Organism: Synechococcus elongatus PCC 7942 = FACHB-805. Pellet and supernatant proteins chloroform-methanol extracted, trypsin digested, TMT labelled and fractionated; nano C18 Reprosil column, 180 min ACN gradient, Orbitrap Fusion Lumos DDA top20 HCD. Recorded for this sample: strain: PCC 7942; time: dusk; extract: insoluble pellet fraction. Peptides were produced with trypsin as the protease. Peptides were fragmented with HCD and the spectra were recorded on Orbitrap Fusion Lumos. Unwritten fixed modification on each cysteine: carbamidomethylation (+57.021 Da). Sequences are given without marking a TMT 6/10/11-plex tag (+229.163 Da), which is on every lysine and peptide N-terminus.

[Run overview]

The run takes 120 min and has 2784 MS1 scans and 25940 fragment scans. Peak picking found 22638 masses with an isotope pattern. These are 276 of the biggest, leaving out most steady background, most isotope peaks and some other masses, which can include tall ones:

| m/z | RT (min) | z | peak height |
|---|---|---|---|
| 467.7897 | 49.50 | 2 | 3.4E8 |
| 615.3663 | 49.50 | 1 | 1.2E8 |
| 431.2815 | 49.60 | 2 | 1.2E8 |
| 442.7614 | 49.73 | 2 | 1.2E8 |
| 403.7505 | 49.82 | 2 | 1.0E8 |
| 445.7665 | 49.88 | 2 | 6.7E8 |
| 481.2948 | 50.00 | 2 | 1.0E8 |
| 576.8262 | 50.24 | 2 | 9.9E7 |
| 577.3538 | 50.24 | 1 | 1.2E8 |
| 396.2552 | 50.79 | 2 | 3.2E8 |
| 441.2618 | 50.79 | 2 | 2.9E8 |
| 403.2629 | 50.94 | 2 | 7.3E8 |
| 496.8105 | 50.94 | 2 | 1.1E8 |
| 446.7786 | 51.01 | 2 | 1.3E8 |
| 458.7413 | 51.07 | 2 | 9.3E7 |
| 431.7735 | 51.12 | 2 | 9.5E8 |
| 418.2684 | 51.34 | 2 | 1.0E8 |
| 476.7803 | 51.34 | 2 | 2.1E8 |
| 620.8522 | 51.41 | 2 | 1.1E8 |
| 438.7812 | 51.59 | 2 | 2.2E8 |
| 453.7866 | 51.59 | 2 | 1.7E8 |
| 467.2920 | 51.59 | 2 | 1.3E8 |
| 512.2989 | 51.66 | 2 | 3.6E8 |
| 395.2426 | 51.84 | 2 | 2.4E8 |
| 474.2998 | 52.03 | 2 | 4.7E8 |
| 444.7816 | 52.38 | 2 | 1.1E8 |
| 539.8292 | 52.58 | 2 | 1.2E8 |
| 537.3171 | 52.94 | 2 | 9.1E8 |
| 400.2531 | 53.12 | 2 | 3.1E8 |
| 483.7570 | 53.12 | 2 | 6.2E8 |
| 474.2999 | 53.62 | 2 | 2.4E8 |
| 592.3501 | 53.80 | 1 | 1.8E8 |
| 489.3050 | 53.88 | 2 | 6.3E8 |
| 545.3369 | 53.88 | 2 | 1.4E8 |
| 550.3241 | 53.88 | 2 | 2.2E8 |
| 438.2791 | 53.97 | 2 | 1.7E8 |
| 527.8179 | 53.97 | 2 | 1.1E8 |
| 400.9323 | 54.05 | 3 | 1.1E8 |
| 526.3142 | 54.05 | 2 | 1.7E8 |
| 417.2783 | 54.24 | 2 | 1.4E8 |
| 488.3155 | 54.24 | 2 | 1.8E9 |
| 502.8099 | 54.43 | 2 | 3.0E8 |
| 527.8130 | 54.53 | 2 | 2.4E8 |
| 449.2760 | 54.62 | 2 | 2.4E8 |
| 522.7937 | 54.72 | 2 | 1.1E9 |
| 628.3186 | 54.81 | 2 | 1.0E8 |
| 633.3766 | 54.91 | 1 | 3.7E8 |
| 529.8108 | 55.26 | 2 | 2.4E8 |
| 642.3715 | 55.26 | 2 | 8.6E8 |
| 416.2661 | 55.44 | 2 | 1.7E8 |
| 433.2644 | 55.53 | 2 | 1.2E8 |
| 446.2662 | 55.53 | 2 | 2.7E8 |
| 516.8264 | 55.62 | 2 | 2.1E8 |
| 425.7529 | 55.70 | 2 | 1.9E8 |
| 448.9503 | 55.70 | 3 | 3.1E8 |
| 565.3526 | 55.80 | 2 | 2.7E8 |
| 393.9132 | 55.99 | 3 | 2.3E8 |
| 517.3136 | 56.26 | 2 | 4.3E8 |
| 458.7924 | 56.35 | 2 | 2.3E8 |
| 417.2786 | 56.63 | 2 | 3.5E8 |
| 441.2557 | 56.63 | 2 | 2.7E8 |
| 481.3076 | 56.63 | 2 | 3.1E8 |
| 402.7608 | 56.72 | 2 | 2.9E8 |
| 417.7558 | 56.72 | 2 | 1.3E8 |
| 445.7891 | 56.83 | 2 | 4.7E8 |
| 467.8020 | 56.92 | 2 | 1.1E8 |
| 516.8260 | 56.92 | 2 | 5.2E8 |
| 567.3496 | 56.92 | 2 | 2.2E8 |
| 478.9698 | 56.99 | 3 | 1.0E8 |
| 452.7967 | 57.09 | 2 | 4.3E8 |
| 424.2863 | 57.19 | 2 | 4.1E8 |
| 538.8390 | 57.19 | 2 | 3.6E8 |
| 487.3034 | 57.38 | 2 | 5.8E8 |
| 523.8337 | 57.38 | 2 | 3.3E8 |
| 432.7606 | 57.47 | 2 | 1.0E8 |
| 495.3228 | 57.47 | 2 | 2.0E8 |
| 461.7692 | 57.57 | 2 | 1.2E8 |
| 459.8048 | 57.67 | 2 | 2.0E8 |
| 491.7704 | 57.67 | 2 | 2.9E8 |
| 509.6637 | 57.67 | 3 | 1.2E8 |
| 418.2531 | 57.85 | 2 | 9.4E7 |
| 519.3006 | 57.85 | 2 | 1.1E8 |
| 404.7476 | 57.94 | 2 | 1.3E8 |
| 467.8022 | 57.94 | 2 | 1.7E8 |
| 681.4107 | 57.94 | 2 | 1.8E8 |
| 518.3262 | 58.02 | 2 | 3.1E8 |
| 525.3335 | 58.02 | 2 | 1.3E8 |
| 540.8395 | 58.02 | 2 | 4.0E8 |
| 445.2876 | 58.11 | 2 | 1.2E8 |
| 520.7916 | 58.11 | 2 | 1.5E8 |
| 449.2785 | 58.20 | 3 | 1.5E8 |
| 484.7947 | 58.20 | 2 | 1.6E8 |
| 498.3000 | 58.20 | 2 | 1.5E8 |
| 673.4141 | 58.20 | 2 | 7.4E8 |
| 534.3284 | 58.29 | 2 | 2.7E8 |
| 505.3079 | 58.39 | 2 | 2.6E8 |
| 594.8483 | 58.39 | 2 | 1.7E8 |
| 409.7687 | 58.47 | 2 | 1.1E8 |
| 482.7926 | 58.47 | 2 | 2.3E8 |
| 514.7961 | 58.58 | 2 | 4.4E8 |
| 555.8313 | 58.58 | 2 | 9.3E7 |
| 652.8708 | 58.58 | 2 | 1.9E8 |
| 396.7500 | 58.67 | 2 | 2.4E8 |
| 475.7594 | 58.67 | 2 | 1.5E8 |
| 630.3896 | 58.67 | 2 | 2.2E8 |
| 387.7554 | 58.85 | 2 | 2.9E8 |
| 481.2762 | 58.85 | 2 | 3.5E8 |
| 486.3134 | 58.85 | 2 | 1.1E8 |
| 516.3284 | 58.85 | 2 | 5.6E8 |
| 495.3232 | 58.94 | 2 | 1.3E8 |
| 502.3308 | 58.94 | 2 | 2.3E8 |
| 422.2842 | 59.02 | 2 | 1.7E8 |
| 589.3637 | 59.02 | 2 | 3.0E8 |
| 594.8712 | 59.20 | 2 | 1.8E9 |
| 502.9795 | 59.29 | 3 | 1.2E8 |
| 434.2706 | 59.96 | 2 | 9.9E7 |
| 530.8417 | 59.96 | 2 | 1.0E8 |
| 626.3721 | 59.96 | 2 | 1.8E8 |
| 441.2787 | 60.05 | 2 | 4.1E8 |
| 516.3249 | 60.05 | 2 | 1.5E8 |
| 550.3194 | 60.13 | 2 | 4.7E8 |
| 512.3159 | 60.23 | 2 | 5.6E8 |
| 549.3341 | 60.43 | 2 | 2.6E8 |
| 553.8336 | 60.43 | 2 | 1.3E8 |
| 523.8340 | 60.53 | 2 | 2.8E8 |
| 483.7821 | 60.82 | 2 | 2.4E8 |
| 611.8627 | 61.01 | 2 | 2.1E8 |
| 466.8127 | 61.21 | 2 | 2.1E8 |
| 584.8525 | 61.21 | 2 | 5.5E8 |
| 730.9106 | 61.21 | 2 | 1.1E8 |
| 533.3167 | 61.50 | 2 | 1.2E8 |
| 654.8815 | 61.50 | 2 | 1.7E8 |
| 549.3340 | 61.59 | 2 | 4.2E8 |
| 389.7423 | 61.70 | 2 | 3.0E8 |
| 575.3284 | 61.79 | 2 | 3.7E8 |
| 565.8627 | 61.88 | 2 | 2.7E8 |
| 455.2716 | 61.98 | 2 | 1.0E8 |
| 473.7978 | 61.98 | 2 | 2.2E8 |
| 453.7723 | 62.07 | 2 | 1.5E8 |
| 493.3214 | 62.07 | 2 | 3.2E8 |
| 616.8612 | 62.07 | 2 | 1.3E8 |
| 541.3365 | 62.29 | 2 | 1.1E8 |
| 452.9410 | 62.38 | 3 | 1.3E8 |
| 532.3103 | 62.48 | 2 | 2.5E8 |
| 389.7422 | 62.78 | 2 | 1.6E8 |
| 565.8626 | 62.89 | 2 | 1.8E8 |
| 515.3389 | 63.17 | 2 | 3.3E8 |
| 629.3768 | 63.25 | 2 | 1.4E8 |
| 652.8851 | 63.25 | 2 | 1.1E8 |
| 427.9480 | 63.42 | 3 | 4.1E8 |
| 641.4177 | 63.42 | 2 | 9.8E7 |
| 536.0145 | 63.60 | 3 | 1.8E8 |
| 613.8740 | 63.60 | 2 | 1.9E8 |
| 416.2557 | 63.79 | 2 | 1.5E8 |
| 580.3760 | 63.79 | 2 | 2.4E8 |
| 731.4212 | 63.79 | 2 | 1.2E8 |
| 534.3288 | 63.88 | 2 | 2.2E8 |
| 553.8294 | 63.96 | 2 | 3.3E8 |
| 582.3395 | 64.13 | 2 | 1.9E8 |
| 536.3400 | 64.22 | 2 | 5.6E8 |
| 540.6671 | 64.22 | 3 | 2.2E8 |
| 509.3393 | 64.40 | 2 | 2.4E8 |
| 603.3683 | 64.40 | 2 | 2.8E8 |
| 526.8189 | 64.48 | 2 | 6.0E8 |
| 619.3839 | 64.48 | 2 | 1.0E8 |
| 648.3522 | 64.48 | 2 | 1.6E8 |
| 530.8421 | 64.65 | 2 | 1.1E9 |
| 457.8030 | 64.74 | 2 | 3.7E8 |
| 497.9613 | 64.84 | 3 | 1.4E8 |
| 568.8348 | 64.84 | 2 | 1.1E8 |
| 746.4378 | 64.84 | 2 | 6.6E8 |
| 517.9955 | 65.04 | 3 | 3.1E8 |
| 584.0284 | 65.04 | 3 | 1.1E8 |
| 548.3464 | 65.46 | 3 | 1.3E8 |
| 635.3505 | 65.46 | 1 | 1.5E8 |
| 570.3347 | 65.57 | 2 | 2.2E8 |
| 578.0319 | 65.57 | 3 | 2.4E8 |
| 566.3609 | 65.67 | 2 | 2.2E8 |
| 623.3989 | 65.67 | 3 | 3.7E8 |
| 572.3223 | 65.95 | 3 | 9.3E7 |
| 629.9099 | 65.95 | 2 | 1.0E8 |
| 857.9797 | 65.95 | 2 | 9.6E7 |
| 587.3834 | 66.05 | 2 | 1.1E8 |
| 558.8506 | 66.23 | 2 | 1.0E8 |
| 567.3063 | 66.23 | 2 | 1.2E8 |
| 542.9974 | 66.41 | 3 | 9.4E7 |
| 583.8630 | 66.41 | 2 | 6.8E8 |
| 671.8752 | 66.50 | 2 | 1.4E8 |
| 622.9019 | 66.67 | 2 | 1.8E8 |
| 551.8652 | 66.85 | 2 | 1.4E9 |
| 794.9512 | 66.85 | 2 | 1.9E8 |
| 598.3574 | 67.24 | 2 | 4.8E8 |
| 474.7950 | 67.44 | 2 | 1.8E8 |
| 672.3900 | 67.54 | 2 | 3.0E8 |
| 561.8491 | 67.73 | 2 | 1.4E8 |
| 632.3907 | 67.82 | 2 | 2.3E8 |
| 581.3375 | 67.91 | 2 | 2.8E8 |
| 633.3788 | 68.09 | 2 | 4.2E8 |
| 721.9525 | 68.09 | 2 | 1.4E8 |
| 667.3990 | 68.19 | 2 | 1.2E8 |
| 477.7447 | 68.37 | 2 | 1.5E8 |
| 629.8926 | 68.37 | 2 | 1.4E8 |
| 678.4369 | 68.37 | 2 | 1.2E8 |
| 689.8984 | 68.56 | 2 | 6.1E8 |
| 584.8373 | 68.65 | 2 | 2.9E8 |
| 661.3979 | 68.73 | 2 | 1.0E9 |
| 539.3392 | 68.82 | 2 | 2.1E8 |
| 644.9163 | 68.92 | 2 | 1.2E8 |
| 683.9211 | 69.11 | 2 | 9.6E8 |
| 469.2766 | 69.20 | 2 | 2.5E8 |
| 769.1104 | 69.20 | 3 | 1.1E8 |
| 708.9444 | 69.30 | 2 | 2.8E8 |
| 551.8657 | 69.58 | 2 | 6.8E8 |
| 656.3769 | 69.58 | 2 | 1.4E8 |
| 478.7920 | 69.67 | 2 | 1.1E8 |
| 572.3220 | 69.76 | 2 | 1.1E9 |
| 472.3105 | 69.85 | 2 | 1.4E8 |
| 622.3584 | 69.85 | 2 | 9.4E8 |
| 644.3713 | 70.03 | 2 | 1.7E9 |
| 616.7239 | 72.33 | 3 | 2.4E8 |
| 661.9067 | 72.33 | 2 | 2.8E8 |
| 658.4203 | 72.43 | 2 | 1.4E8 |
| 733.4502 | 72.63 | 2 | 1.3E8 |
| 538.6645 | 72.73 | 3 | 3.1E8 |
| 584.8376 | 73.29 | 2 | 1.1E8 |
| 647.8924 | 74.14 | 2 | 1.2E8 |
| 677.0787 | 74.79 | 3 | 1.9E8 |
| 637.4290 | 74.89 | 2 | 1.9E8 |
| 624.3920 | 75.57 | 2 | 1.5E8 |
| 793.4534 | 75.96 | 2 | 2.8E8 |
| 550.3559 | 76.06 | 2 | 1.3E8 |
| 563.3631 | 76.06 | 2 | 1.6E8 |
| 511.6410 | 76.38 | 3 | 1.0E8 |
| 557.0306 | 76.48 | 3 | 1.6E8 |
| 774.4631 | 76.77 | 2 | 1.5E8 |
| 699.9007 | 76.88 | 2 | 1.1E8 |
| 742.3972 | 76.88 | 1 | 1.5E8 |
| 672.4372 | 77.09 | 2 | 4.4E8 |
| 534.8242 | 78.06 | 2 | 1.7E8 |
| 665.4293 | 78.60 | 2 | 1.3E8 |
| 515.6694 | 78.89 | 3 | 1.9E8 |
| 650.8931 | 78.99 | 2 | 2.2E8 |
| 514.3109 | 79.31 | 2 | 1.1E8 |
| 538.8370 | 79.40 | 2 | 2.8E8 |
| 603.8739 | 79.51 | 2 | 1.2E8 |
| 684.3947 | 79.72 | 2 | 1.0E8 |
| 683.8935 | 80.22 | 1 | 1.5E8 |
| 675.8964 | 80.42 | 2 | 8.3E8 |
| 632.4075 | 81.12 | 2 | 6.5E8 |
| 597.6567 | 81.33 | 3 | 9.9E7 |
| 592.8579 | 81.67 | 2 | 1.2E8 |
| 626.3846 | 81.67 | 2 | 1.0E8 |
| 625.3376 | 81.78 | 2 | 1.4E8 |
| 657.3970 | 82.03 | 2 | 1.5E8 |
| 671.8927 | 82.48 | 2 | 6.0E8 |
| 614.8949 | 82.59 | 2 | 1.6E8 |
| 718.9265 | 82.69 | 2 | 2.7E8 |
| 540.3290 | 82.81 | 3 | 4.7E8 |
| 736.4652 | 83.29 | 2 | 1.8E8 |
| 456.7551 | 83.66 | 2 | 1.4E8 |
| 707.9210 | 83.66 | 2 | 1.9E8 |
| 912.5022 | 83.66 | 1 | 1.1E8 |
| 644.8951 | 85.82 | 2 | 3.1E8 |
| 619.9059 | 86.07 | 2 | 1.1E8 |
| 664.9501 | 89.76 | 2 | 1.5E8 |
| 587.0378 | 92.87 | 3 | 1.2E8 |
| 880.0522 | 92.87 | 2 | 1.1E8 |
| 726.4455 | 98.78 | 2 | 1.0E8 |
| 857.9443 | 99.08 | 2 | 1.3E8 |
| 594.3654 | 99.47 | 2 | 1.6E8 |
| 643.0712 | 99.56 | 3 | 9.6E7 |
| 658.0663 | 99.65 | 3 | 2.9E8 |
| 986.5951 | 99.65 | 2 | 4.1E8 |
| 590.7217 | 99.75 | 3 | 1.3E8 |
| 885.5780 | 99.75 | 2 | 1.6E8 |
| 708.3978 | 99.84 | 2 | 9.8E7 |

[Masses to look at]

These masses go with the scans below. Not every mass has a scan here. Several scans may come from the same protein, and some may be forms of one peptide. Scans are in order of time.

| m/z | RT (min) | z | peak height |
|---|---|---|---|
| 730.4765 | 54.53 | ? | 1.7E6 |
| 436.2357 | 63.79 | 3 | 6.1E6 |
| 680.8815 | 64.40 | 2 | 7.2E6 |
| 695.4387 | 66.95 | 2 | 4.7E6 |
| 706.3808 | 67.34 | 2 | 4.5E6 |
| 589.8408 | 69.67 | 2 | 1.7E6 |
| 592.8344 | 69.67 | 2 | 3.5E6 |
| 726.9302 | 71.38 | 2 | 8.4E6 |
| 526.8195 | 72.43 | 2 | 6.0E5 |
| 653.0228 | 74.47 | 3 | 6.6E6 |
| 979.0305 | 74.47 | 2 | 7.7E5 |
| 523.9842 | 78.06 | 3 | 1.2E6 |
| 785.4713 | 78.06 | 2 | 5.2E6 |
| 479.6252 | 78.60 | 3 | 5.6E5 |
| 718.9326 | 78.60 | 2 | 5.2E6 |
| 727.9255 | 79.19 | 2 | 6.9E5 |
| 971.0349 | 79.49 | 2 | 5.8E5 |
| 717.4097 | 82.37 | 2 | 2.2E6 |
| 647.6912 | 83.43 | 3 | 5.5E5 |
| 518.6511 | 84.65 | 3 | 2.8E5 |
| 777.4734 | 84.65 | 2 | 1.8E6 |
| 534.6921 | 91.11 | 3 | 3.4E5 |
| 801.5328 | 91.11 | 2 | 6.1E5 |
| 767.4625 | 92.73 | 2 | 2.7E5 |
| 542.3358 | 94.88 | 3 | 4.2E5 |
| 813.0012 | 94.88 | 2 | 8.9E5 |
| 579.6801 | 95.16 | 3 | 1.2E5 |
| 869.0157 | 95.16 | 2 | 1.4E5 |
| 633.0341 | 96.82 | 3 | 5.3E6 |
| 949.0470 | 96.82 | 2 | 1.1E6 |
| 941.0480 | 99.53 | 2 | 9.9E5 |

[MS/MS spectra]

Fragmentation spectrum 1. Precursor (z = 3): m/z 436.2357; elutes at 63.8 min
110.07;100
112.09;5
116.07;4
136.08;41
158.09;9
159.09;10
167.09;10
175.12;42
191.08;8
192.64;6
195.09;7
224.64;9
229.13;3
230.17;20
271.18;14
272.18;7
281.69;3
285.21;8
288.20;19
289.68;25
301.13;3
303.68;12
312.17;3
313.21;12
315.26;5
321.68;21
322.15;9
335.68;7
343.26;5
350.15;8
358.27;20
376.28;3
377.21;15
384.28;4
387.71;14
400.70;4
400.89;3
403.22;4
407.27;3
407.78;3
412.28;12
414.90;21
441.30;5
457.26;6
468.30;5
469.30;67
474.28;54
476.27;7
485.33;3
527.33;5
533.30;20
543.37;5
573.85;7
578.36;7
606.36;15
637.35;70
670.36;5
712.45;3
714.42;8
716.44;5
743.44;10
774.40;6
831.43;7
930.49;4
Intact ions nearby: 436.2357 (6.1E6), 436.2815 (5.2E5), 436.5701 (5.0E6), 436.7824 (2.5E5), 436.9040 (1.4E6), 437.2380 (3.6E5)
First choice: M(ox)VGHYWLR, 0.99
Ions assigned: y_1 = 175.12, y_2 = 288.20, y_3 = 474.28, y_4 = 637.35, y_5 = 774.40, y_5^2 = 387.71, y_6 = 831.43, y_7 = 930.49, b_1 = 377.21, b_2 = 476.27, b_3 = 533.30, b_4 = 670.36, b_4^2 = 335.68, y_1-17 = 158.09, y_2-17 = 271.18, y_3-17 = 457.26, y_3-17^2 = 229.13, b_2-64 = 412.28, b_3-64 = 469.30, b_4-64 = 606.36, prec-64^3 = 414.90, int(GH-28) = 167.09, int(GH) = 195.09, int(HY) = 301.13, int(YW-28) = 322.15, int(YW) = 350.15, imm. H = 110.07, imm. R-17 = 112.09, imm. Y = 136.08, imm. W = 159.09, whole tag = 230.17

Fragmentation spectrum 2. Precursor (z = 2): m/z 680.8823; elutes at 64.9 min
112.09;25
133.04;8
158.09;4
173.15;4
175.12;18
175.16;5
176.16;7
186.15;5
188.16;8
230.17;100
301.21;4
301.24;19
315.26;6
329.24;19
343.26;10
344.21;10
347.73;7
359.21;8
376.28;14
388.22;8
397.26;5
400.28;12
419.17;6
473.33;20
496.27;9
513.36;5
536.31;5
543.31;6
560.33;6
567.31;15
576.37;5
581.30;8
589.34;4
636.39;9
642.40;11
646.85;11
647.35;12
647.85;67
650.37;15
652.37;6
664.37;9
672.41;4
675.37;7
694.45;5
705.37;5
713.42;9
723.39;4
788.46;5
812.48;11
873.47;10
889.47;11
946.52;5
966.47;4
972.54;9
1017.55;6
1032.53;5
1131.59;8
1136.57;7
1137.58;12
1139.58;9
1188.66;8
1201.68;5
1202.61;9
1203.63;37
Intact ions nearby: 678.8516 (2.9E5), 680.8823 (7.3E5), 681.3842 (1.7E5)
First choice: NAGALGVICTR, 0.90
Ions assigned: y_1 = 175.12, y_6 = 705.37, y_9 = 946.52, y_10 = 1017.55, b_1 = 344.21, b_4 = 543.31, b_6 = 713.42, b_7 = 812.48, y_1-17 = 158.09, y_3-17 = 419.17, imm. R-17 = 112.09, imm. C(cam) = 133.04, whole tag = 230.17

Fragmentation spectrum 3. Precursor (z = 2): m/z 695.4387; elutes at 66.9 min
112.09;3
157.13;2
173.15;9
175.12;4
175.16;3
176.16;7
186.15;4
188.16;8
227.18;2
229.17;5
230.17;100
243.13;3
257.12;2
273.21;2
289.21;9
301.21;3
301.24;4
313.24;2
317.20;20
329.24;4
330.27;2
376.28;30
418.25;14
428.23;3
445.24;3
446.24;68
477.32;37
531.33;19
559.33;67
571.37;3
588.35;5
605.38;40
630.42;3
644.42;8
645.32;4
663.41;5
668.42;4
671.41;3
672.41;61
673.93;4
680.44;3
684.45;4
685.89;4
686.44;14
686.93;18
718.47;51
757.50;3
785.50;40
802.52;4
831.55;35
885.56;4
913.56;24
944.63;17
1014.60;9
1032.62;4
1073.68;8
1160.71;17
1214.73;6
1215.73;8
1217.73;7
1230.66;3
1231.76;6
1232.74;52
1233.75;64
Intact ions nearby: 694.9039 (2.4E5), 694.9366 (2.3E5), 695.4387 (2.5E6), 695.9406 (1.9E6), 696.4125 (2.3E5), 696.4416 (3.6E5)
First choice: SEIILQTK, 0.99
Ions assigned: y_1 = 376.28, y_2 = 477.32, y_3 = 605.38, y_4 = 718.47, y_5 = 831.55, y_6 = 944.63, y_7 = 1073.68, b_1 = 317.20, b_2 = 446.24, b_3 = 559.33, b_4 = 672.41, b_5 = 785.50, b_6 = 913.56, b_7 = 1014.60, y_3-17 = 588.35, b_2-18 = 428.23, a_1 = 289.21, a_2 = 418.25, a_3 = 531.33, a_4 = 644.42, a_5 = 757.50, a_6 = 885.56, prec-18^2 = 686.44, prec-17^2 = 686.93, int(II) = 227.18, int(EI) = 243.13, whole tag = 230.17

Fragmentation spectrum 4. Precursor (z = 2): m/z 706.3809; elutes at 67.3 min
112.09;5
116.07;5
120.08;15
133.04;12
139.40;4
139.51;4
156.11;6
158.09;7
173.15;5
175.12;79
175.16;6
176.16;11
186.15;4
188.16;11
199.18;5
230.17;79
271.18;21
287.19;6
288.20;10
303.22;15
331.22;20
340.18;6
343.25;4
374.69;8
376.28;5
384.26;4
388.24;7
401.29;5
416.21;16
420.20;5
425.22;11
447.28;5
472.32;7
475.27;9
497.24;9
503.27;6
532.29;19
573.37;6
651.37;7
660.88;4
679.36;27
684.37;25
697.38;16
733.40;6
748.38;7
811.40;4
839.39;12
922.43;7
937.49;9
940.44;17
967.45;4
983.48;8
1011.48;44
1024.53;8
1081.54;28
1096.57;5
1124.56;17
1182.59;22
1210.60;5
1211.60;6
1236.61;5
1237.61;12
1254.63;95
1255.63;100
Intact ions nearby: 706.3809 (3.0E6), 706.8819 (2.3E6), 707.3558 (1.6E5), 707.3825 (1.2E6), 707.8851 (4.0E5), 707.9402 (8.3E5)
First choice: TGSGFCTAIIR, 0.99
Ions assigned: y_1 = 175.12, y_2 = 288.20, y_3 = 401.29, y_4 = 472.32, y_5 = 573.37, y_5^2 = 287.19, y_6 = 733.40, y_8 = 937.49, y_9 = 1024.53, y_10 = 1081.54, b_1 = 331.22, b_2 = 388.24, b_3 = 475.27, b_4 = 532.29, b_5 = 679.36, b_6 = 839.39, b_7 = 940.44, b_8 = 1011.48, b_9 = 1124.56, y_1-17 = 158.09, y_2-17 = 271.18, y_3-17 = 384.26, b_7-18 = 922.43, a_1 = 303.22, a_3 = 447.28, a_5 = 651.37, a_6 = 811.40, a_8 = 983.48, a_9 = 1096.57, prec-18^2 = 697.38, imm. R-17 = 112.09, imm. F = 120.08, imm. C(cam) = 133.04, whole tag = 230.17

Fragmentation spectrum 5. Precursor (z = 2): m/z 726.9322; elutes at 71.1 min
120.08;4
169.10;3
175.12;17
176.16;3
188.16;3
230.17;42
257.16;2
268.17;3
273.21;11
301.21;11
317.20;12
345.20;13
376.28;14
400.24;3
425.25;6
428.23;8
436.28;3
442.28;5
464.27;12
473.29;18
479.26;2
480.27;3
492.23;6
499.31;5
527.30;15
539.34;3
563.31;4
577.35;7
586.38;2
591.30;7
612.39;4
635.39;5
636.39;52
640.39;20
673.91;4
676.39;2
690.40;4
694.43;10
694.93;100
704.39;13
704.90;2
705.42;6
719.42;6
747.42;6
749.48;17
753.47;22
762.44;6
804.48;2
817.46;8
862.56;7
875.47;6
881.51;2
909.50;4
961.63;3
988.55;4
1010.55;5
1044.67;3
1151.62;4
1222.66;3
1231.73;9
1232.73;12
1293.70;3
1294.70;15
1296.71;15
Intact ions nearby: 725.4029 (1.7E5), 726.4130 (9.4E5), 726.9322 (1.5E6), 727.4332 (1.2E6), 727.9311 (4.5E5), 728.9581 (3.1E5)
First choice: DM(ox)VILPYK, 0.99
Ions assigned: y_1 = 376.28, y_2 = 539.34, y_3 = 636.39, y_4 = 749.48, y_5 = 862.56, y_6 = 961.63, b_1 = 345.20, b_2 = 492.23, b_3 = 591.30, b_4 = 704.39, y_7-64 = 1044.67, b_2-64 = 428.23, b_3-64 = 527.30, b_4-64 = 640.39, b_5-64 = 753.47, a_1 = 317.20, a_3 = 563.31, a_4 = 676.39, prec-64^2 = 694.93, whole tag = 230.17

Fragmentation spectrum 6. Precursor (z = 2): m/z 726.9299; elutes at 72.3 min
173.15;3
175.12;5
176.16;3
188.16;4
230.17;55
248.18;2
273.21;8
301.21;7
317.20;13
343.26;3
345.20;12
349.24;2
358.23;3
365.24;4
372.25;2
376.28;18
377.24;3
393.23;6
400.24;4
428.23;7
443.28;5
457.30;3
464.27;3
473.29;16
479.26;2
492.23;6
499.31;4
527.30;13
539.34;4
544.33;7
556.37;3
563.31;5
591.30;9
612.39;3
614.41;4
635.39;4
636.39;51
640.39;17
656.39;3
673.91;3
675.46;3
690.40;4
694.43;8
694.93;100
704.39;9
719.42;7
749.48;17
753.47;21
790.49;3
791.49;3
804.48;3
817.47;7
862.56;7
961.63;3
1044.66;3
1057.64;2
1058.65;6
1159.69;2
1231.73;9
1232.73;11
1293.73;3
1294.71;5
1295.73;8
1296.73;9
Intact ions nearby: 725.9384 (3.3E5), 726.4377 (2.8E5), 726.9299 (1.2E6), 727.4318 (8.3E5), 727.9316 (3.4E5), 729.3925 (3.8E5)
Same precursor as scan 5. Recurring here: that scan's b_3, b_4, y_1, y_2, y_3, y_4, y_5 and y_6.
First choice: DM(ox)VILPYK, 0.99
Ions assigned: y_1 = 376.28, y_2 = 539.34, y_3 = 636.39, y_4 = 749.48, y_5 = 862.56, y_6 = 961.63, b_1 = 345.20, b_2 = 492.23, b_3 = 591.30, b_4 = 704.39, b_5 = 817.47, y_7-64 = 1044.66, b_2-64 = 428.23, b_3-64 = 527.30, b_4-64 = 640.39, b_5-64 = 753.47, a_1 = 317.20, a_3 = 563.31, prec-64^2 = 694.93, whole tag = 230.17

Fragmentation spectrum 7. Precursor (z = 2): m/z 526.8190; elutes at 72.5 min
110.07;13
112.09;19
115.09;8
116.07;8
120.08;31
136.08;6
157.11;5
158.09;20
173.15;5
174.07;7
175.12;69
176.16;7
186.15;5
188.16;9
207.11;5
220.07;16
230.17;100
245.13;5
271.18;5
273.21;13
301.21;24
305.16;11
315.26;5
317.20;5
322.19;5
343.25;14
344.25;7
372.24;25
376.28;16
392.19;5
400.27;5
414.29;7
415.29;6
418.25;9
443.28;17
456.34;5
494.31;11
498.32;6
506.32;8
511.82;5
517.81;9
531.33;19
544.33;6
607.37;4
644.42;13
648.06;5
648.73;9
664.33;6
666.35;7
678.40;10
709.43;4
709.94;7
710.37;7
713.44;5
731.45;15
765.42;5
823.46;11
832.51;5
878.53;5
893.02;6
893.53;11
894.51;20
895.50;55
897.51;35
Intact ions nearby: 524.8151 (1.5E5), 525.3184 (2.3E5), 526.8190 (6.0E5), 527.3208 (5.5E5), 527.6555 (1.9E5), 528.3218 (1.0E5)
First choice: STLLSFR, 0.99
Ions assigned: y_1 = 175.12, y_2 = 322.19, b_1 = 317.20, b_2 = 418.25, b_3 = 531.33, b_4 = 644.42, b_5 = 731.45, b_6 = 878.53, y_1-18 = 157.11, y_1-17 = 158.09, y_2-17 = 305.16, y_3-17 = 392.19, b_5-18 = 713.44, prec-18^2 = 517.81, imm. R-17 = 112.09, imm. F = 120.08, whole tag = 230.17

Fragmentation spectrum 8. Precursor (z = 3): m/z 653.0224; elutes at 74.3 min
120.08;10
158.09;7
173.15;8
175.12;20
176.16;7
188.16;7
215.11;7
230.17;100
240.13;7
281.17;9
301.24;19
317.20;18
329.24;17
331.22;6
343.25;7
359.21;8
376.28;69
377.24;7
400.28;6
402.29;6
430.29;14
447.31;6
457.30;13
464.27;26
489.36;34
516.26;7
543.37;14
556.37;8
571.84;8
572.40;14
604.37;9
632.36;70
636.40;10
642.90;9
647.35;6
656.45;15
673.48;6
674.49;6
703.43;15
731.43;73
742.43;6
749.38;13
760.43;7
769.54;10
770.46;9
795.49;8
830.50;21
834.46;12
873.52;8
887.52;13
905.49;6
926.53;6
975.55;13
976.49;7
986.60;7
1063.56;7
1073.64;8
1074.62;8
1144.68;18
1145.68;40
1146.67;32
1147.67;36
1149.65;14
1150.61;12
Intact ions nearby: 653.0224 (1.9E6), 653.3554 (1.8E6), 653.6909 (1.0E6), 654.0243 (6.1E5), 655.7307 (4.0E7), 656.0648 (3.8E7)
First choice: SFPAVVGTADM(ox)M(ox)LK, 0.99
Ions assigned: y_1 = 376.28, y_2 = 489.36, y_3 = 636.40, b_1 = 317.20, b_2 = 464.27, b_4 = 632.36, b_5 = 731.43, b_6 = 830.50, b_7 = 887.52, y_3-64 = 572.40, y_5-64 = 834.46, y_6-64 = 905.49, y_8-64 = 1063.56, a_4 = 604.37, a_5 = 703.43, prec-17^3 = 647.35, imm. F = 120.08, whole tag = 230.17

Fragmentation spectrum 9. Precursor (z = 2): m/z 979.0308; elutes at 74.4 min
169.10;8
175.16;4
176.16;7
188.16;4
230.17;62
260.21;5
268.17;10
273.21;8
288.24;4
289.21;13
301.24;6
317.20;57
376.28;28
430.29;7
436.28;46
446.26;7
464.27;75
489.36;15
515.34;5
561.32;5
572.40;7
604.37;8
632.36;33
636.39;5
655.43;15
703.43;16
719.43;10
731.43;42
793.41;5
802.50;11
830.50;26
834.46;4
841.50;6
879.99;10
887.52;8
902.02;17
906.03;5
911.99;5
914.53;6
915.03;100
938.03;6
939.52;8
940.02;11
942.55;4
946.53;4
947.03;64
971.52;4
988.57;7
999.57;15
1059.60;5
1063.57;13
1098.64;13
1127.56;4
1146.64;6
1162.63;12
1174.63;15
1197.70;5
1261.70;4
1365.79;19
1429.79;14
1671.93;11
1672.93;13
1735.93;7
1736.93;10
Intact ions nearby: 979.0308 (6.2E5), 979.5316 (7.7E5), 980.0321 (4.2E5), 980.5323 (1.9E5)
The same neutral mass as scan 8, at another charge and at about the same time. Shared peaks include that scan's b_2, b_4, b_5, b_6, b_7, y_1, y_2 and y_3.
First choice: SFPAVVGTADM(ox)M(ox)LK, 0.99
Ions assigned: y_1 = 376.28, y_2 = 489.36, y_3 = 636.39, y_8 = 1127.56, b_1 = 317.20, b_2 = 464.27, b_3 = 561.32, b_4 = 632.36, b_5 = 731.43, b_6 = 830.50, b_7 = 887.52, b_8 = 988.57, b_9 = 1059.60, b_10 = 1174.63, y_3-64 = 572.40, y_4-64 = 719.43, y_5-64 = 834.46, y_8-64 = 1063.57, y_9-64 = 1162.63, y_10-64 = 1261.70, y_12-64 = 1429.79, b_2-18 = 446.26, a_1 = 289.21, a_2 = 436.28, a_4 = 604.37, a_5 = 703.43, a_6 = 802.50, a_10 = 1146.64, prec-64^2 = 947.03, int(PAV) = 268.17, whole tag = 230.17

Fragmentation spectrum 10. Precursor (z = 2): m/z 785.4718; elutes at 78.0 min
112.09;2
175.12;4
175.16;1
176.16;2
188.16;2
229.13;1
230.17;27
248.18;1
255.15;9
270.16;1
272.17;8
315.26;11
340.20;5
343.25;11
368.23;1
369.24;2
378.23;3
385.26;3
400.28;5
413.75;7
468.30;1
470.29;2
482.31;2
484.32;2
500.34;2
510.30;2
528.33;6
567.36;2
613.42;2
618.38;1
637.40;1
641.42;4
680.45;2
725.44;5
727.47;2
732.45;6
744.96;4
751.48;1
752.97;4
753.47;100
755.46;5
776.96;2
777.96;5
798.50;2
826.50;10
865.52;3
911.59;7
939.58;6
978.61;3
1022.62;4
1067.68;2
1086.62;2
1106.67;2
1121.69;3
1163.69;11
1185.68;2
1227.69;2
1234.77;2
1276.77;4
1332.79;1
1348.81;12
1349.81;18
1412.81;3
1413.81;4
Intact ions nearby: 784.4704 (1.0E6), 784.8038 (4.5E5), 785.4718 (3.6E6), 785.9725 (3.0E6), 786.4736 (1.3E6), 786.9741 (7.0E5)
First choice: IGQLNAIM(ox)VIPR, 0.99
Ions assigned: y_1 = 175.12, y_2 = 272.17, y_3 = 385.26, y_4 = 484.32, y_11 = 1227.69, b_1 = 343.25, b_2 = 400.28, b_3 = 528.33, b_4 = 641.42, b_5 = 755.46, b_6 = 826.50, b_7 = 939.58, b_8 = 1086.62, b_9 = 1185.68, y_2-17 = 255.15, y_3-17 = 368.23, y_5-64 = 567.36, y_6-64 = 680.45, y_7-64 = 751.48, y_8-64 = 865.52, y_9-64 = 978.61, y_10-64 = 1106.67, y_11-64 = 1163.69, b_8-64 = 1022.62, b_9-64 = 1121.69, b_10-64 = 1234.77, a_1 = 315.26, a_3 = 500.34, a_4 = 613.42, a_5 = 727.47, a_6 = 798.50, a_7 = 911.59, prec-64^2 = 753.47, prec-17^2 = 776.96, imm. R-17 = 112.09, whole tag = 230.17

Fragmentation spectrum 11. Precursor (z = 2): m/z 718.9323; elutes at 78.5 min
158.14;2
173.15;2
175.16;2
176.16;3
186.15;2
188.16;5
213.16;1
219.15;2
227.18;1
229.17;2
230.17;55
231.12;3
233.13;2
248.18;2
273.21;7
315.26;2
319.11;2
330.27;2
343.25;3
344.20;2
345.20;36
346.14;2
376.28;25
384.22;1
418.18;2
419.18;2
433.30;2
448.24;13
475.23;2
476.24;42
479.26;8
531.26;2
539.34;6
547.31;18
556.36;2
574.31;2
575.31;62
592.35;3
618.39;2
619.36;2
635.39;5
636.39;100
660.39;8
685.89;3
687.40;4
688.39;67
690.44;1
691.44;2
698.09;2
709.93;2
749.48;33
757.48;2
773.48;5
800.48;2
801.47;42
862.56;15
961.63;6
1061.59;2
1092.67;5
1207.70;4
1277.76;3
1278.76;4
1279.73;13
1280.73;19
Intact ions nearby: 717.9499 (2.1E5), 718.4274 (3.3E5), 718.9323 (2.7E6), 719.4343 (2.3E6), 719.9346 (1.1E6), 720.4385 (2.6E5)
Compared with scan 6, the neutral mass is about 16.00 Da lighter. Shared peaks include that scan's b_1, y_1, y_2, y_3, y_4, y_5 and y_6. Shifted by that mass: scan 6's b_2 to 476.24, b_3 to 575.31, b_4 to 688.39, b_5 to 801.47.
First choice: DMVILPYK, 0.99
Ions assigned: y_1 = 376.28, y_2 = 539.34, y_3 = 636.39, y_4 = 749.48, y_5 = 862.56, y_6 = 961.63, y_7 = 1092.67, b_1 = 345.20, b_2 = 476.24, b_3 = 575.31, b_4 = 688.39, b_5 = 801.47, b_7 = 1061.59, y_3-18 = 618.39, y_3-17 = 619.36, a_2 = 448.24, a_3 = 547.31, a_4 = 660.39, a_5 = 773.48, prec-18^2 = 709.93, int(VI) = 213.16, int(IL) = 227.18, int(MV) = 231.12, int(MVI) = 344.20, whole tag = 230.17

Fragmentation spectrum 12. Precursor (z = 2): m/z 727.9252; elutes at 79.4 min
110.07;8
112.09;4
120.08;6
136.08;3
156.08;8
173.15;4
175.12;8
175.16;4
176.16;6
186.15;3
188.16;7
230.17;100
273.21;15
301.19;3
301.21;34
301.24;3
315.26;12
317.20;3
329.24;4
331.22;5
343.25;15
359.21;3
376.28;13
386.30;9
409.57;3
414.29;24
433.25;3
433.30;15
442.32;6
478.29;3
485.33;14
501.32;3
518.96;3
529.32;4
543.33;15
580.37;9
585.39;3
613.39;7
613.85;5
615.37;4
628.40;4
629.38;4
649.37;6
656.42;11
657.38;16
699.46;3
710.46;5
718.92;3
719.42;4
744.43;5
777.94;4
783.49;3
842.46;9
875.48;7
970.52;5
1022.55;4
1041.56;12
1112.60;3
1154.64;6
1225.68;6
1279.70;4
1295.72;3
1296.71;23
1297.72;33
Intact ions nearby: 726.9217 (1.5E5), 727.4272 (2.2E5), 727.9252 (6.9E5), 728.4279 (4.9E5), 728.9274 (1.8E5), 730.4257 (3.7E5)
First choice: AIAQDFFGK, 0.99
Ions assigned: y_1 = 376.28, y_2 = 433.30, y_3 = 580.37, y_5 = 842.46, y_6 = 970.52, y_7 = 1041.56, y_8 = 1154.64, b_1 = 301.21, b_2 = 414.29, b_3 = 485.33, b_4 = 613.39, b_6 = 875.48, b_7 = 1022.55, a_1 = 273.21, a_2 = 386.30, a_4 = 585.39, prec-18^2 = 718.92, prec-17^2 = 719.42, imm. F = 120.08, whole tag = 230.17

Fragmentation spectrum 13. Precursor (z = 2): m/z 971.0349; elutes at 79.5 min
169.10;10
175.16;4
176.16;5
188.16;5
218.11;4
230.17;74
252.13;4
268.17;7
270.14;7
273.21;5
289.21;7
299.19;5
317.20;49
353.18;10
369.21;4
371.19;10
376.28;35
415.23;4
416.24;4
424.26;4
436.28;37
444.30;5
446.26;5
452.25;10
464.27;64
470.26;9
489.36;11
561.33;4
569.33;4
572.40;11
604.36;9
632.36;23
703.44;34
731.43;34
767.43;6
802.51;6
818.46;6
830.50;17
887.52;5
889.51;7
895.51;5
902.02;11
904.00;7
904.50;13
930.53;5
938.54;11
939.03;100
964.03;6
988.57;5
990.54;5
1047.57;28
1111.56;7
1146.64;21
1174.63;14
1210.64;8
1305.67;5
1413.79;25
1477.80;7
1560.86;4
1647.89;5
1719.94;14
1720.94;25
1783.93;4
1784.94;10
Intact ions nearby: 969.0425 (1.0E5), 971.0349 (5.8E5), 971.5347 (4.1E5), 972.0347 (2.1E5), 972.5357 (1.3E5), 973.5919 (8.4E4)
Against scan 8, this peptide measures about 15.99 Da lighter. Recurring here: scan 8's b_1, b_2, b_4, b_5, b_6, b_7, y_1 and y_2.
First choice: SFPAVVGTADMM(ox)LK, 0.90; SFPAVVGTADM(ox)MLK, 0.10
Ions assigned (top candidate): y_1 = 376.28, y_2 = 489.36, y_4 = 767.43, y_8 = 1111.56, y_9 = 1210.64, y_12 = 1477.80, b_1 = 317.20, b_2 = 464.27, b_3 = 561.33, b_4 = 632.36, b_5 = 731.43, b_6 = 830.50, b_7 = 887.52, b_8 = 988.57, b_10 = 1174.63, b_11 = 1305.67, y_3-64 = 572.40, y_5-64 = 818.46, y_6-64 = 889.51, y_7-64 = 990.54, y_8-64 = 1047.57, y_12-64 = 1413.79, y_13-64 = 1560.86, b_2-18 = 446.26, a_1 = 289.21, a_2 = 436.28, a_4 = 604.36, a_5 = 703.44, a_6 = 802.51, a_10 = 1146.64, prec-64^2 = 939.03, int(PAV) = 268.17, int(FPAV) = 415.23, int(PAVVG) = 424.26, whole tag = 230.17

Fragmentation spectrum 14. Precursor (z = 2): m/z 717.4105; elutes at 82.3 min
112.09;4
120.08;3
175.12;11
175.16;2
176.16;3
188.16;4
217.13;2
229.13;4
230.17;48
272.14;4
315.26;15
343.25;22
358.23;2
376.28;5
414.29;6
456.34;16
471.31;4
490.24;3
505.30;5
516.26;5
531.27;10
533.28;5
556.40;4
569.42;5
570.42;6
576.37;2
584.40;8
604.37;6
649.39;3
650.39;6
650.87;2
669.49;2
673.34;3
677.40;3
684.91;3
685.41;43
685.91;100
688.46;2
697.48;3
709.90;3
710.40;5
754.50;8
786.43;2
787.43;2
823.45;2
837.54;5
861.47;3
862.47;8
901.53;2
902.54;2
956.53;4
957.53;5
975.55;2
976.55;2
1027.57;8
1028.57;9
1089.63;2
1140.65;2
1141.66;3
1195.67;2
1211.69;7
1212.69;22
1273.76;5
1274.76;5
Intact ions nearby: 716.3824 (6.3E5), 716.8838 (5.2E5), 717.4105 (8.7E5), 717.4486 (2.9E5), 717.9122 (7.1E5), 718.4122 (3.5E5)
First choice: LAGLLGM(ox)PFNR, 0.99
Ions assigned: y_1 = 175.12, y_4 = 533.28, b_1 = 343.25, b_2 = 414.29, b_3 = 471.31, b_4 = 584.40, b_5 = 697.48, b_6 = 754.50, b_7 = 901.53, y_2-17 = 272.14, y_4-17 = 516.26, y_6-64 = 673.34, y_7-64 = 786.43, y_9-64 = 956.53, y_10-64 = 1027.57, b_7-64 = 837.54, a_1 = 315.26, a_4 = 556.40, a_5 = 669.49, prec-64^2 = 685.41, imm. R-17 = 112.09, imm. F = 120.08, whole tag = 230.17, y_10-64 M+1 = 1028.57

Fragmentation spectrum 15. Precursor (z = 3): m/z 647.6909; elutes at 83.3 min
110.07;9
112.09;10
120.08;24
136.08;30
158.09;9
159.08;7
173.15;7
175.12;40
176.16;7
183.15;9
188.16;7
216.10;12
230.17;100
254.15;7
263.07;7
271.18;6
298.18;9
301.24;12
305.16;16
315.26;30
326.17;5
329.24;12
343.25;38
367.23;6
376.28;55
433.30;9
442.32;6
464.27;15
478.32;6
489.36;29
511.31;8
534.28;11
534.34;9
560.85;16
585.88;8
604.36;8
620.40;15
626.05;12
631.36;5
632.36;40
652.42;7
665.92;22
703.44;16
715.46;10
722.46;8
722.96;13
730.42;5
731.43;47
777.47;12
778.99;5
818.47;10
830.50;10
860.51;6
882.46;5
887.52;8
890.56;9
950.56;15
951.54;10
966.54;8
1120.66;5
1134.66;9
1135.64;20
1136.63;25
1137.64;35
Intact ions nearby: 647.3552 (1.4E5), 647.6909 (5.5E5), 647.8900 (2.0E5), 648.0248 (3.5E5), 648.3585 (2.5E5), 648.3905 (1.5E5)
The same neutral mass as scan 13, in a different charge state, but 4 min later. A modification may sit on another residue here, which would move the fragments between the two sites. Recurring here: scan 13's b_2, b_4, b_5, b_6, b_7, y_1 and y_2.
First choice: SFPAVVGTADM(ox)MLK, 0.95
Ions assigned: y_1 = 376.28, y_2 = 489.36, y_3 = 620.40, y_5 = 882.46, b_2 = 464.27, b_4 = 632.36, b_5 = 731.43, b_6 = 830.50, b_7 = 887.52, y_5-64 = 818.47, a_4 = 604.36, a_5 = 703.44, int(PAVV) = 367.23, imm. F = 120.08, whole tag = 230.17

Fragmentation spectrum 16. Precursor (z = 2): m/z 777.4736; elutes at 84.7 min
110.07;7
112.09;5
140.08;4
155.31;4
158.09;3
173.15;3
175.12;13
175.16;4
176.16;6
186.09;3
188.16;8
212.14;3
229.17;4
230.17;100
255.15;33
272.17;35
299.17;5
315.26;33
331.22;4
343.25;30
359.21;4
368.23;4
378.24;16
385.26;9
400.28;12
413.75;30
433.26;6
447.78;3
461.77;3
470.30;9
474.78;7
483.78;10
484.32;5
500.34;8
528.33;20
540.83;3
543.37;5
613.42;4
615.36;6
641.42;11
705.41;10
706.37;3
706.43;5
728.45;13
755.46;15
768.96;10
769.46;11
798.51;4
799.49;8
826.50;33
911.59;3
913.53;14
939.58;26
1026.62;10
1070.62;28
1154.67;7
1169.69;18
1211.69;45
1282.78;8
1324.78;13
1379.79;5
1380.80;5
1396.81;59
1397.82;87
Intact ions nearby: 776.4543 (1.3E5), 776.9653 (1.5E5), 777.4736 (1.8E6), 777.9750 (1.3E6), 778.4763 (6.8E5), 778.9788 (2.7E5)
Against scan 10, this peptide measures about 16.00 Da lighter. Recurring here: that scan's b_4, b_5, b_6, b_7, y_1, y_2, y_3 and y_4. Shifted by that mass: scan 10's b_8 to 1070.62, b_9 to 1169.69, y_11 to 1211.69.
First choice: IGQLNAIMVIPR, 0.99
Ions assigned: y_1 = 175.12, y_2 = 272.17, y_3 = 385.26, y_4 = 484.32, y_5 = 615.36, y_6 = 728.45, y_7 = 799.49, y_8 = 913.53, y_9 = 1026.62, y_10 = 1154.67, y_11 = 1211.69, b_1 = 343.25, b_2 = 400.28, b_3 = 528.33, b_4 = 641.42, b_5 = 755.46, b_6 = 826.50, b_7 = 939.58, b_8 = 1070.62, b_9 = 1169.69, b_10 = 1282.78, y_1-17 = 158.09, y_2-17 = 255.15, y_3-17 = 368.23, a_1 = 315.26, a_3 = 500.34, a_4 = 613.42, a_6 = 798.51, a_7 = 911.59, prec-17^2 = 768.96, int(GQ) = 186.09, int(GQL) = 299.17, imm. R-17 = 112.09, whole tag = 230.17, prec-17^2 M+1 = 769.46

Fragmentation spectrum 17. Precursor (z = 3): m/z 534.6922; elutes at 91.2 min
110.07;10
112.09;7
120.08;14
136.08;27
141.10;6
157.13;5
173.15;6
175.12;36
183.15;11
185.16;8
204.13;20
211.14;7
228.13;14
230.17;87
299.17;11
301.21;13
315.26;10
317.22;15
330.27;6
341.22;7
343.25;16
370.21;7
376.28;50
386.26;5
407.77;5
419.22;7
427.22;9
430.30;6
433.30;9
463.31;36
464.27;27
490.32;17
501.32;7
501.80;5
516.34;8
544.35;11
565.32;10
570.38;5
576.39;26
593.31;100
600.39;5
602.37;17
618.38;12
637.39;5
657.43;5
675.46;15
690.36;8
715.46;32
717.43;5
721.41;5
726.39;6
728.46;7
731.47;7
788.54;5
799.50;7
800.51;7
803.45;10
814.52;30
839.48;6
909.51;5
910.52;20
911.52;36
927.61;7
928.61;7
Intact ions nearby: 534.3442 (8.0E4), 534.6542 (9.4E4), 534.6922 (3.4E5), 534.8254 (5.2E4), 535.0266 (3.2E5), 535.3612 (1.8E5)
First choice: LASTLVIVISK, 0.99
Ions assigned: y_1 = 376.28, y_2 = 463.31, y_3 = 576.39, y_4 = 675.46, y_5 = 788.54, b_1 = 343.25, b_3 = 501.32, b_4 = 602.37, b_5 = 715.46, b_6 = 814.52, b_7 = 927.61, y_5-17^2 = 386.26, a_1 = 315.26, whole tag = 230.17, b_7 M+1 = 928.61

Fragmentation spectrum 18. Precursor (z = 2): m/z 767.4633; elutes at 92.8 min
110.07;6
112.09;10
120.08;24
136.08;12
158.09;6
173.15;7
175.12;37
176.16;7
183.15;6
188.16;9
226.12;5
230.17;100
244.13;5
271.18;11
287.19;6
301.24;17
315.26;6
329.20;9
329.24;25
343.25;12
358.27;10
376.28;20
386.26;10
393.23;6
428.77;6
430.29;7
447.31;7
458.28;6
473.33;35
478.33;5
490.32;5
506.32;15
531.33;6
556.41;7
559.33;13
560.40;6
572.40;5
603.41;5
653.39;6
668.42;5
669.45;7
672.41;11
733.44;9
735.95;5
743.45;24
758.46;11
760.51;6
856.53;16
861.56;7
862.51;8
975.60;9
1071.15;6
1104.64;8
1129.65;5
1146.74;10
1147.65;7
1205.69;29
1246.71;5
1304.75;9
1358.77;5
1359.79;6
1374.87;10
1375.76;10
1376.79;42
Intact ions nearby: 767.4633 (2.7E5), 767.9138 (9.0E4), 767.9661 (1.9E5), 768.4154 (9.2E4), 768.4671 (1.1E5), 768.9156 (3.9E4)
First choice: VTELALFGSVLR, 0.99
Ions assigned: y_1 = 175.12, y_5 = 531.33, y_8 = 862.51, y_9 = 975.60, y_10 = 1104.64, y_11 = 1205.69, b_1 = 329.24, b_2 = 430.29, b_3 = 559.33, b_4 = 672.41, b_5 = 743.45, b_6 = 856.53, b_9 = 1147.65, b_10 = 1246.71, b_11 = 1359.79, y_1-17 = 158.09, y_2-17 = 271.18, b_9-18 = 1129.65, a_1 = 301.24, prec-18^2 = 758.46, int(GSV-18) = 226.12, int(GSV) = 244.13, imm. R-17 = 112.09, imm. F = 120.08, whole tag = 230.17

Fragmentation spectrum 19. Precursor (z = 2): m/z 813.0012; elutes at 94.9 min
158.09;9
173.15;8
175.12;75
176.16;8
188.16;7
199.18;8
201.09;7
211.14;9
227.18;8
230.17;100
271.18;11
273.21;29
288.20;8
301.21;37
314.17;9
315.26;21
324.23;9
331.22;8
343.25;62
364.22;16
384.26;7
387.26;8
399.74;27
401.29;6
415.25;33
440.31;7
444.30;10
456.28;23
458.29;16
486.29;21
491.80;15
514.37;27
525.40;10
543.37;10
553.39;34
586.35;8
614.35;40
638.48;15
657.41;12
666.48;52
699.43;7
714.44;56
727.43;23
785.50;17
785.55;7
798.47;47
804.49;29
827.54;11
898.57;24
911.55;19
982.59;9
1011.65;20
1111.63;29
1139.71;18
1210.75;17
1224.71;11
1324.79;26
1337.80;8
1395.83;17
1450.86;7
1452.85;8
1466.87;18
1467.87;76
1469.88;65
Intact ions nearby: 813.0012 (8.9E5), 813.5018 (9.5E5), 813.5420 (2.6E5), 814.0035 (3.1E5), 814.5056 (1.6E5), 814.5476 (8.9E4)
First choice: ANAQLAIAEILLR, 0.99
Ions assigned: y_1 = 175.12, y_2 = 288.20, y_3 = 401.29, y_4 = 514.37, y_7 = 827.54, y_8 = 898.57, y_9 = 1011.65, y_10 = 1139.71, y_11 = 1210.75, y_12 = 1324.79, b_1 = 301.21, b_2 = 415.25, b_3 = 486.29, b_4 = 614.35, b_5 = 727.43, b_6 = 798.47, b_7 = 911.55, b_8 = 982.59, b_9 = 1111.63, b_10 = 1224.71, b_11 = 1337.80, y_1-17 = 158.09, y_2-17 = 271.18, y_3-17 = 384.26, a_1 = 273.21, a_2 = 387.26, a_3 = 458.29, a_4 = 586.35, a_5 = 699.43, prec-17^2 = 804.49, int(IL-28) = 199.18, int(AE) = 201.09, int(IL) = 227.18, int(IAE) = 314.17, whole tag = 230.17

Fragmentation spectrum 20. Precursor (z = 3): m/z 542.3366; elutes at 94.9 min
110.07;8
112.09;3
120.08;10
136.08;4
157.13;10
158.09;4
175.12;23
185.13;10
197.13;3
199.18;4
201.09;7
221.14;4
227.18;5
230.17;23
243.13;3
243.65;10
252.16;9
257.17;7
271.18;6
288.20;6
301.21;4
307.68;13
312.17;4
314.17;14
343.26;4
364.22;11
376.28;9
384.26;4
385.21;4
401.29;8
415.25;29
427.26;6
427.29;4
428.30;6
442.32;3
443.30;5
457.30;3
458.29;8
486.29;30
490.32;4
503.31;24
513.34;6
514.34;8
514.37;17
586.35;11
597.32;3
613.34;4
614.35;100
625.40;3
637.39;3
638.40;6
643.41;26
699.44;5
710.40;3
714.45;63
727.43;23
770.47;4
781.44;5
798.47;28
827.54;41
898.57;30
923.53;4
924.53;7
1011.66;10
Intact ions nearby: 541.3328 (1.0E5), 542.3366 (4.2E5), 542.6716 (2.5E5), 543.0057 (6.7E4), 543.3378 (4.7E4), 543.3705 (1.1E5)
The same neutral mass as scan 19, at another charge and at about the same time. The peaks in common include that scan's b_6, y_1, y_2, y_3, y_4, y_7, y_8 and y_9.
First choice: ANAQLAIAEILLR, 0.99
Ions assigned: y_1 = 175.12, y_2 = 288.20, y_3 = 401.29, y_4 = 514.37, y_5 = 643.41, y_6 = 714.45, y_7 = 827.54, y_8 = 898.57, y_9 = 1011.66, b_1 = 301.21, b_2 = 415.25, b_3 = 486.29, b_4 = 614.35, b_5 = 727.43, b_6 = 798.47, y_1-17 = 158.09, y_2-17 = 271.18, y_3-17 = 384.26, y_5-18 = 625.40, b_4-17 = 597.32, b_5-17 = 710.40, b_6-17 = 781.44, a_3 = 458.29, a_4 = 586.35, a_5 = 699.44, a_6 = 770.47, int(LA-28) = 157.13, int(LA) = 185.13, int(IL-28) = 199.18, int(AE) = 201.09, int(IL) = 227.18, int(EI) = 243.13, int(IAE) = 314.17, int(AIAE) = 385.21, int(IAEI) = 427.26, imm. R-17 = 112.09, whole tag = 230.17

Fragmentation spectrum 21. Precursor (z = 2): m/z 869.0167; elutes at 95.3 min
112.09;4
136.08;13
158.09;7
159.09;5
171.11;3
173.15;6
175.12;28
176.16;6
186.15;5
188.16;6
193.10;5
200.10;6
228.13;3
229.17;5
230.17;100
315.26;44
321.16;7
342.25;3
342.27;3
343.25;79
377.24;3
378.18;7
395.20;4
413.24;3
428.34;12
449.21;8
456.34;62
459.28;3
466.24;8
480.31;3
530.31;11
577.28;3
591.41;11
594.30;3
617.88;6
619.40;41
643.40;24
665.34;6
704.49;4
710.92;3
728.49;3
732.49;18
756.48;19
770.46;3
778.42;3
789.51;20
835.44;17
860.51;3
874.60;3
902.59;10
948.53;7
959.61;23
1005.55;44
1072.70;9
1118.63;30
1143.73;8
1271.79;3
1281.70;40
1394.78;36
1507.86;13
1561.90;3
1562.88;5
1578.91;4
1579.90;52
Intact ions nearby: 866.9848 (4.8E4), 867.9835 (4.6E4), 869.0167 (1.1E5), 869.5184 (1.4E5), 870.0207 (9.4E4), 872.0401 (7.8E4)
First choice: LLYLGLGLAQAGYR, 0.99
Ions assigned: y_1 = 175.12, y_3 = 395.20, y_4 = 466.24, y_5 = 594.30, y_6 = 665.34, y_7 = 778.42, y_8 = 835.44, y_9 = 948.53, y_10 = 1005.55, y_11 = 1118.63, y_12 = 1281.70, y_13 = 1394.78, b_1 = 343.25, b_2 = 456.34, b_3 = 619.40, b_4 = 732.49, b_5 = 789.51, b_6 = 902.59, b_7 = 959.61, b_8 = 1072.70, b_9 = 1143.73, b_10 = 1271.79, y_1-17 = 158.09, y_2-17 = 321.16, y_3-17 = 378.18, y_4-17 = 449.21, y_5-17 = 577.28, a_1 = 315.26, a_2 = 428.34, a_3 = 591.41, a_4 = 704.49, a_6 = 874.60, int(LG) = 171.11, int(AQ) = 200.10, int(GLG) = 228.13, imm. R-17 = 112.09, imm. Y = 136.08, whole tag = 230.17

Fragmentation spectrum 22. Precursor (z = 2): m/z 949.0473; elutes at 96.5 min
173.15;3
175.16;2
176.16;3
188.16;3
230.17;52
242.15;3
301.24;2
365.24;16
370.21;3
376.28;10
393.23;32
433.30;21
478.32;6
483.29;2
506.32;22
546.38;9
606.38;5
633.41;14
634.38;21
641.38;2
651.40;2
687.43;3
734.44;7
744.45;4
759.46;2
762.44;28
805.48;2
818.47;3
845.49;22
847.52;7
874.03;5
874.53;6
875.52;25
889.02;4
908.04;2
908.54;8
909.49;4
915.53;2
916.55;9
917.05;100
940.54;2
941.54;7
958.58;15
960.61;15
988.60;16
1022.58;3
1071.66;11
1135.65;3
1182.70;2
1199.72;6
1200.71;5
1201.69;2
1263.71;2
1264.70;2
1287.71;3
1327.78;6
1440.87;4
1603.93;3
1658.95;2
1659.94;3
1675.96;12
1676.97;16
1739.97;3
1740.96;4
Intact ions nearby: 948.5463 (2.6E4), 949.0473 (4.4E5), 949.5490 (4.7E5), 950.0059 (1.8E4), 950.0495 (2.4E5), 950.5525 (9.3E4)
First choice: YLQQLIM(ox)ESLGK, 0.99
Ions assigned: y_1 = 376.28, y_2 = 433.30, y_3 = 546.38, y_4 = 633.41, y_6 = 909.49, y_7 = 1022.58, y_9 = 1263.71, b_1 = 393.23, b_2 = 506.32, b_3 = 634.38, b_4 = 762.44, b_5 = 875.52, b_6 = 988.60, y_6-64 = 845.49, y_7-64 = 958.58, y_8-64 = 1071.66, y_9-64 = 1199.72, y_10-64 = 1327.78, y_11-64 = 1440.87, b_9-64 = 1287.71, a_1 = 365.24, a_2 = 478.32, a_3 = 606.38, a_4 = 734.44, a_5 = 847.52, a_6 = 960.61, prec-64^2 = 917.05, prec-17^2 = 940.54, int(LQQ) = 370.21, int(LQQL) = 483.29, whole tag = 230.17, y_9-64 M+1 = 1200.71, y_9-64 M+2 = 1201.69, y_9 M+1 = 1264.70

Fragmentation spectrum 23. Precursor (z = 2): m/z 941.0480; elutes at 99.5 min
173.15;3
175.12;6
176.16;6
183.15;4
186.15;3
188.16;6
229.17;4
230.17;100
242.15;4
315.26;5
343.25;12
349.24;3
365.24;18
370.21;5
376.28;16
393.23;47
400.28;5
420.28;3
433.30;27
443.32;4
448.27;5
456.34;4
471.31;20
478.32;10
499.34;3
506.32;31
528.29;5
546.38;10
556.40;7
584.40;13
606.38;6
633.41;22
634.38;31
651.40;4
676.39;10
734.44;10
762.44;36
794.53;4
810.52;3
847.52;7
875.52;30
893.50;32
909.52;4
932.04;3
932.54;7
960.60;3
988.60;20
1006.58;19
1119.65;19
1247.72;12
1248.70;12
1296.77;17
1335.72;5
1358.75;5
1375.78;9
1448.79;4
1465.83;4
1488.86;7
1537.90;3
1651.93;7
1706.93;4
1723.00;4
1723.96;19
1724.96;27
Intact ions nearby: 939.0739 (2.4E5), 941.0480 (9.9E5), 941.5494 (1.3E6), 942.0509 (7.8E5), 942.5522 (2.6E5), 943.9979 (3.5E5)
Compared with scan 22, this peptide measures about 16.00 Da lighter. Shared peaks include that scan's b_3, b_4, b_5, b_6, y_1, y_2, y_3 and y_4. Moved by the same mass: scan 22's y_6 to 893.50, y_7 to 1006.58, y_9 to 1247.72.
First choice: YLQQLIMESLGK, 0.99
Ions assigned: y_1 = 376.28, y_2 = 433.30, y_3 = 546.38, y_4 = 633.41, y_6 = 893.50, y_7 = 1006.58, y_9 = 1247.72, y_10 = 1375.78, y_11 = 1488.86, b_1 = 393.23, b_2 = 506.32, b_3 = 634.38, b_4 = 762.44, b_5 = 875.52, b_6 = 988.60, b_8 = 1248.70, b_9 = 1335.72, y_10-17 = 1358.75, a_1 = 365.24, a_2 = 478.32, a_3 = 606.38, a_4 = 734.44, a_5 = 847.52, a_6 = 960.60, prec-18^2 = 932.04, prec-17^2 = 932.54, int(LQ) = 242.15, int(LQQ) = 370.21, whole tag = 230.17

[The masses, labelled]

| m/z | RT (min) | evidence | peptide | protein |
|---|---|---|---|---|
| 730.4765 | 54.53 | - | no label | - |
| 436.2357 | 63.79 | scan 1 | M(ox)VGHYWLR | pgi |
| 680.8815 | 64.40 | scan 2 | NAGALGVICTR | ccmO |
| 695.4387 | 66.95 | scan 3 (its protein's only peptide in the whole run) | SEIILQTK | NADP-dependent oxidoreductase domain-containing protein (Q31ME2) (rests on one peptide) |
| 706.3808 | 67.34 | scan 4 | TGSGFCTAIIR | ccmO |
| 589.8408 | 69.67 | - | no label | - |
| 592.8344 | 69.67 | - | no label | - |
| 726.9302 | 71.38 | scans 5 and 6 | DM(ox)VILPYK | pgi |
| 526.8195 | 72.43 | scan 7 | STLLSFR | TPR repeat (Q31S90) |
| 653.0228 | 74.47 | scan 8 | SFPAVVGTADM(ox)M(ox)LK | ccmO |
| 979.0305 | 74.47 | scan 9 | SFPAVVGTADM(ox)M(ox)LK | ccmO |
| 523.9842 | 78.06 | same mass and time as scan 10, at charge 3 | IGQLNAIM(ox)VIPR | ccmO |
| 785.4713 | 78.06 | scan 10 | IGQLNAIM(ox)VIPR | ccmO |
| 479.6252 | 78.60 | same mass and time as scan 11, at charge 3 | DMVILPYK | pgi |
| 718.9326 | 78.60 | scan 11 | DMVILPYK | pgi |
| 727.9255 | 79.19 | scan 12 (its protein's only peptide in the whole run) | AIAQDFFGK | Glycosyl transferase (Q31KV2) (rests on one peptide) |
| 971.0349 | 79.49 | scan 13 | SFPAVVGTADMM(ox)LK (site uncertain) | ccmO |
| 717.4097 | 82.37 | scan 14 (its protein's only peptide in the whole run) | LAGLLGM(ox)PFNR | prolycopene isomerase (Q31NU3) (rests on one peptide) |
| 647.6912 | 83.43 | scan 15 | SFPAVVGTADM(ox)MLK | ccmO |
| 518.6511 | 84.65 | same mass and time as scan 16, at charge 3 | IGQLNAIMVIPR | ccmO |
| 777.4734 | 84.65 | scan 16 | IGQLNAIMVIPR | ccmO |
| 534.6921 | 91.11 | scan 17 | LASTLVIVISK | pgi |
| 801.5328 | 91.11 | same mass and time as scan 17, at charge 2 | LASTLVIVISK | pgi |
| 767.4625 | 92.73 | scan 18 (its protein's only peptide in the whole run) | VTELALFGSVLR | Polymerase nucleotidyl transferase domain-containing protein (Q31SA4) (rests on one peptide) |
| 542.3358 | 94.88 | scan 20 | ANAQLAIAEILLR | TPR repeat (Q31S90) |
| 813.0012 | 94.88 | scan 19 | ANAQLAIAEILLR | TPR repeat (Q31S90) |
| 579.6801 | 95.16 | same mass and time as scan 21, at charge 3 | LLYLGLGLAQAGYR | Gluconokinase (Q31RY9) |
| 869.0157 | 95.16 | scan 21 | LLYLGLGLAQAGYR | Gluconokinase (Q31RY9) |
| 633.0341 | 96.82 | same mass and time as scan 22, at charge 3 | YLQQLIM(ox)ESLGK | pgi |
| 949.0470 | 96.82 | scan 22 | YLQQLIM(ox)ESLGK | pgi |
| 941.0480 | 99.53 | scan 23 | YLQQLIMESLGK | pgi |

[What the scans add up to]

- Scans 1, 5, 6, 11, 17, 22 and 23: 4 peptides of Glucose-6-phosphate isomerase (pgi, Q31LL0). These scans cover residues 66-73, 167-177, 299-306 and 315-326 of its 528 residues.
- Scans 2, 4, 8, 9, 10, 13, 15 and 16: 4 peptides of Carboxysome assembly protein CcmO (ccmO, P46205). These scans cover residues 13-37, 49-59 and 183-194 of its 276 residues.
- Scans 7, 19 and 20: 2 peptides of TPR repeat (Synpcc7942_0047, Q31S90). These scans cover residues 150-156 and 492-504 of its 788 residues.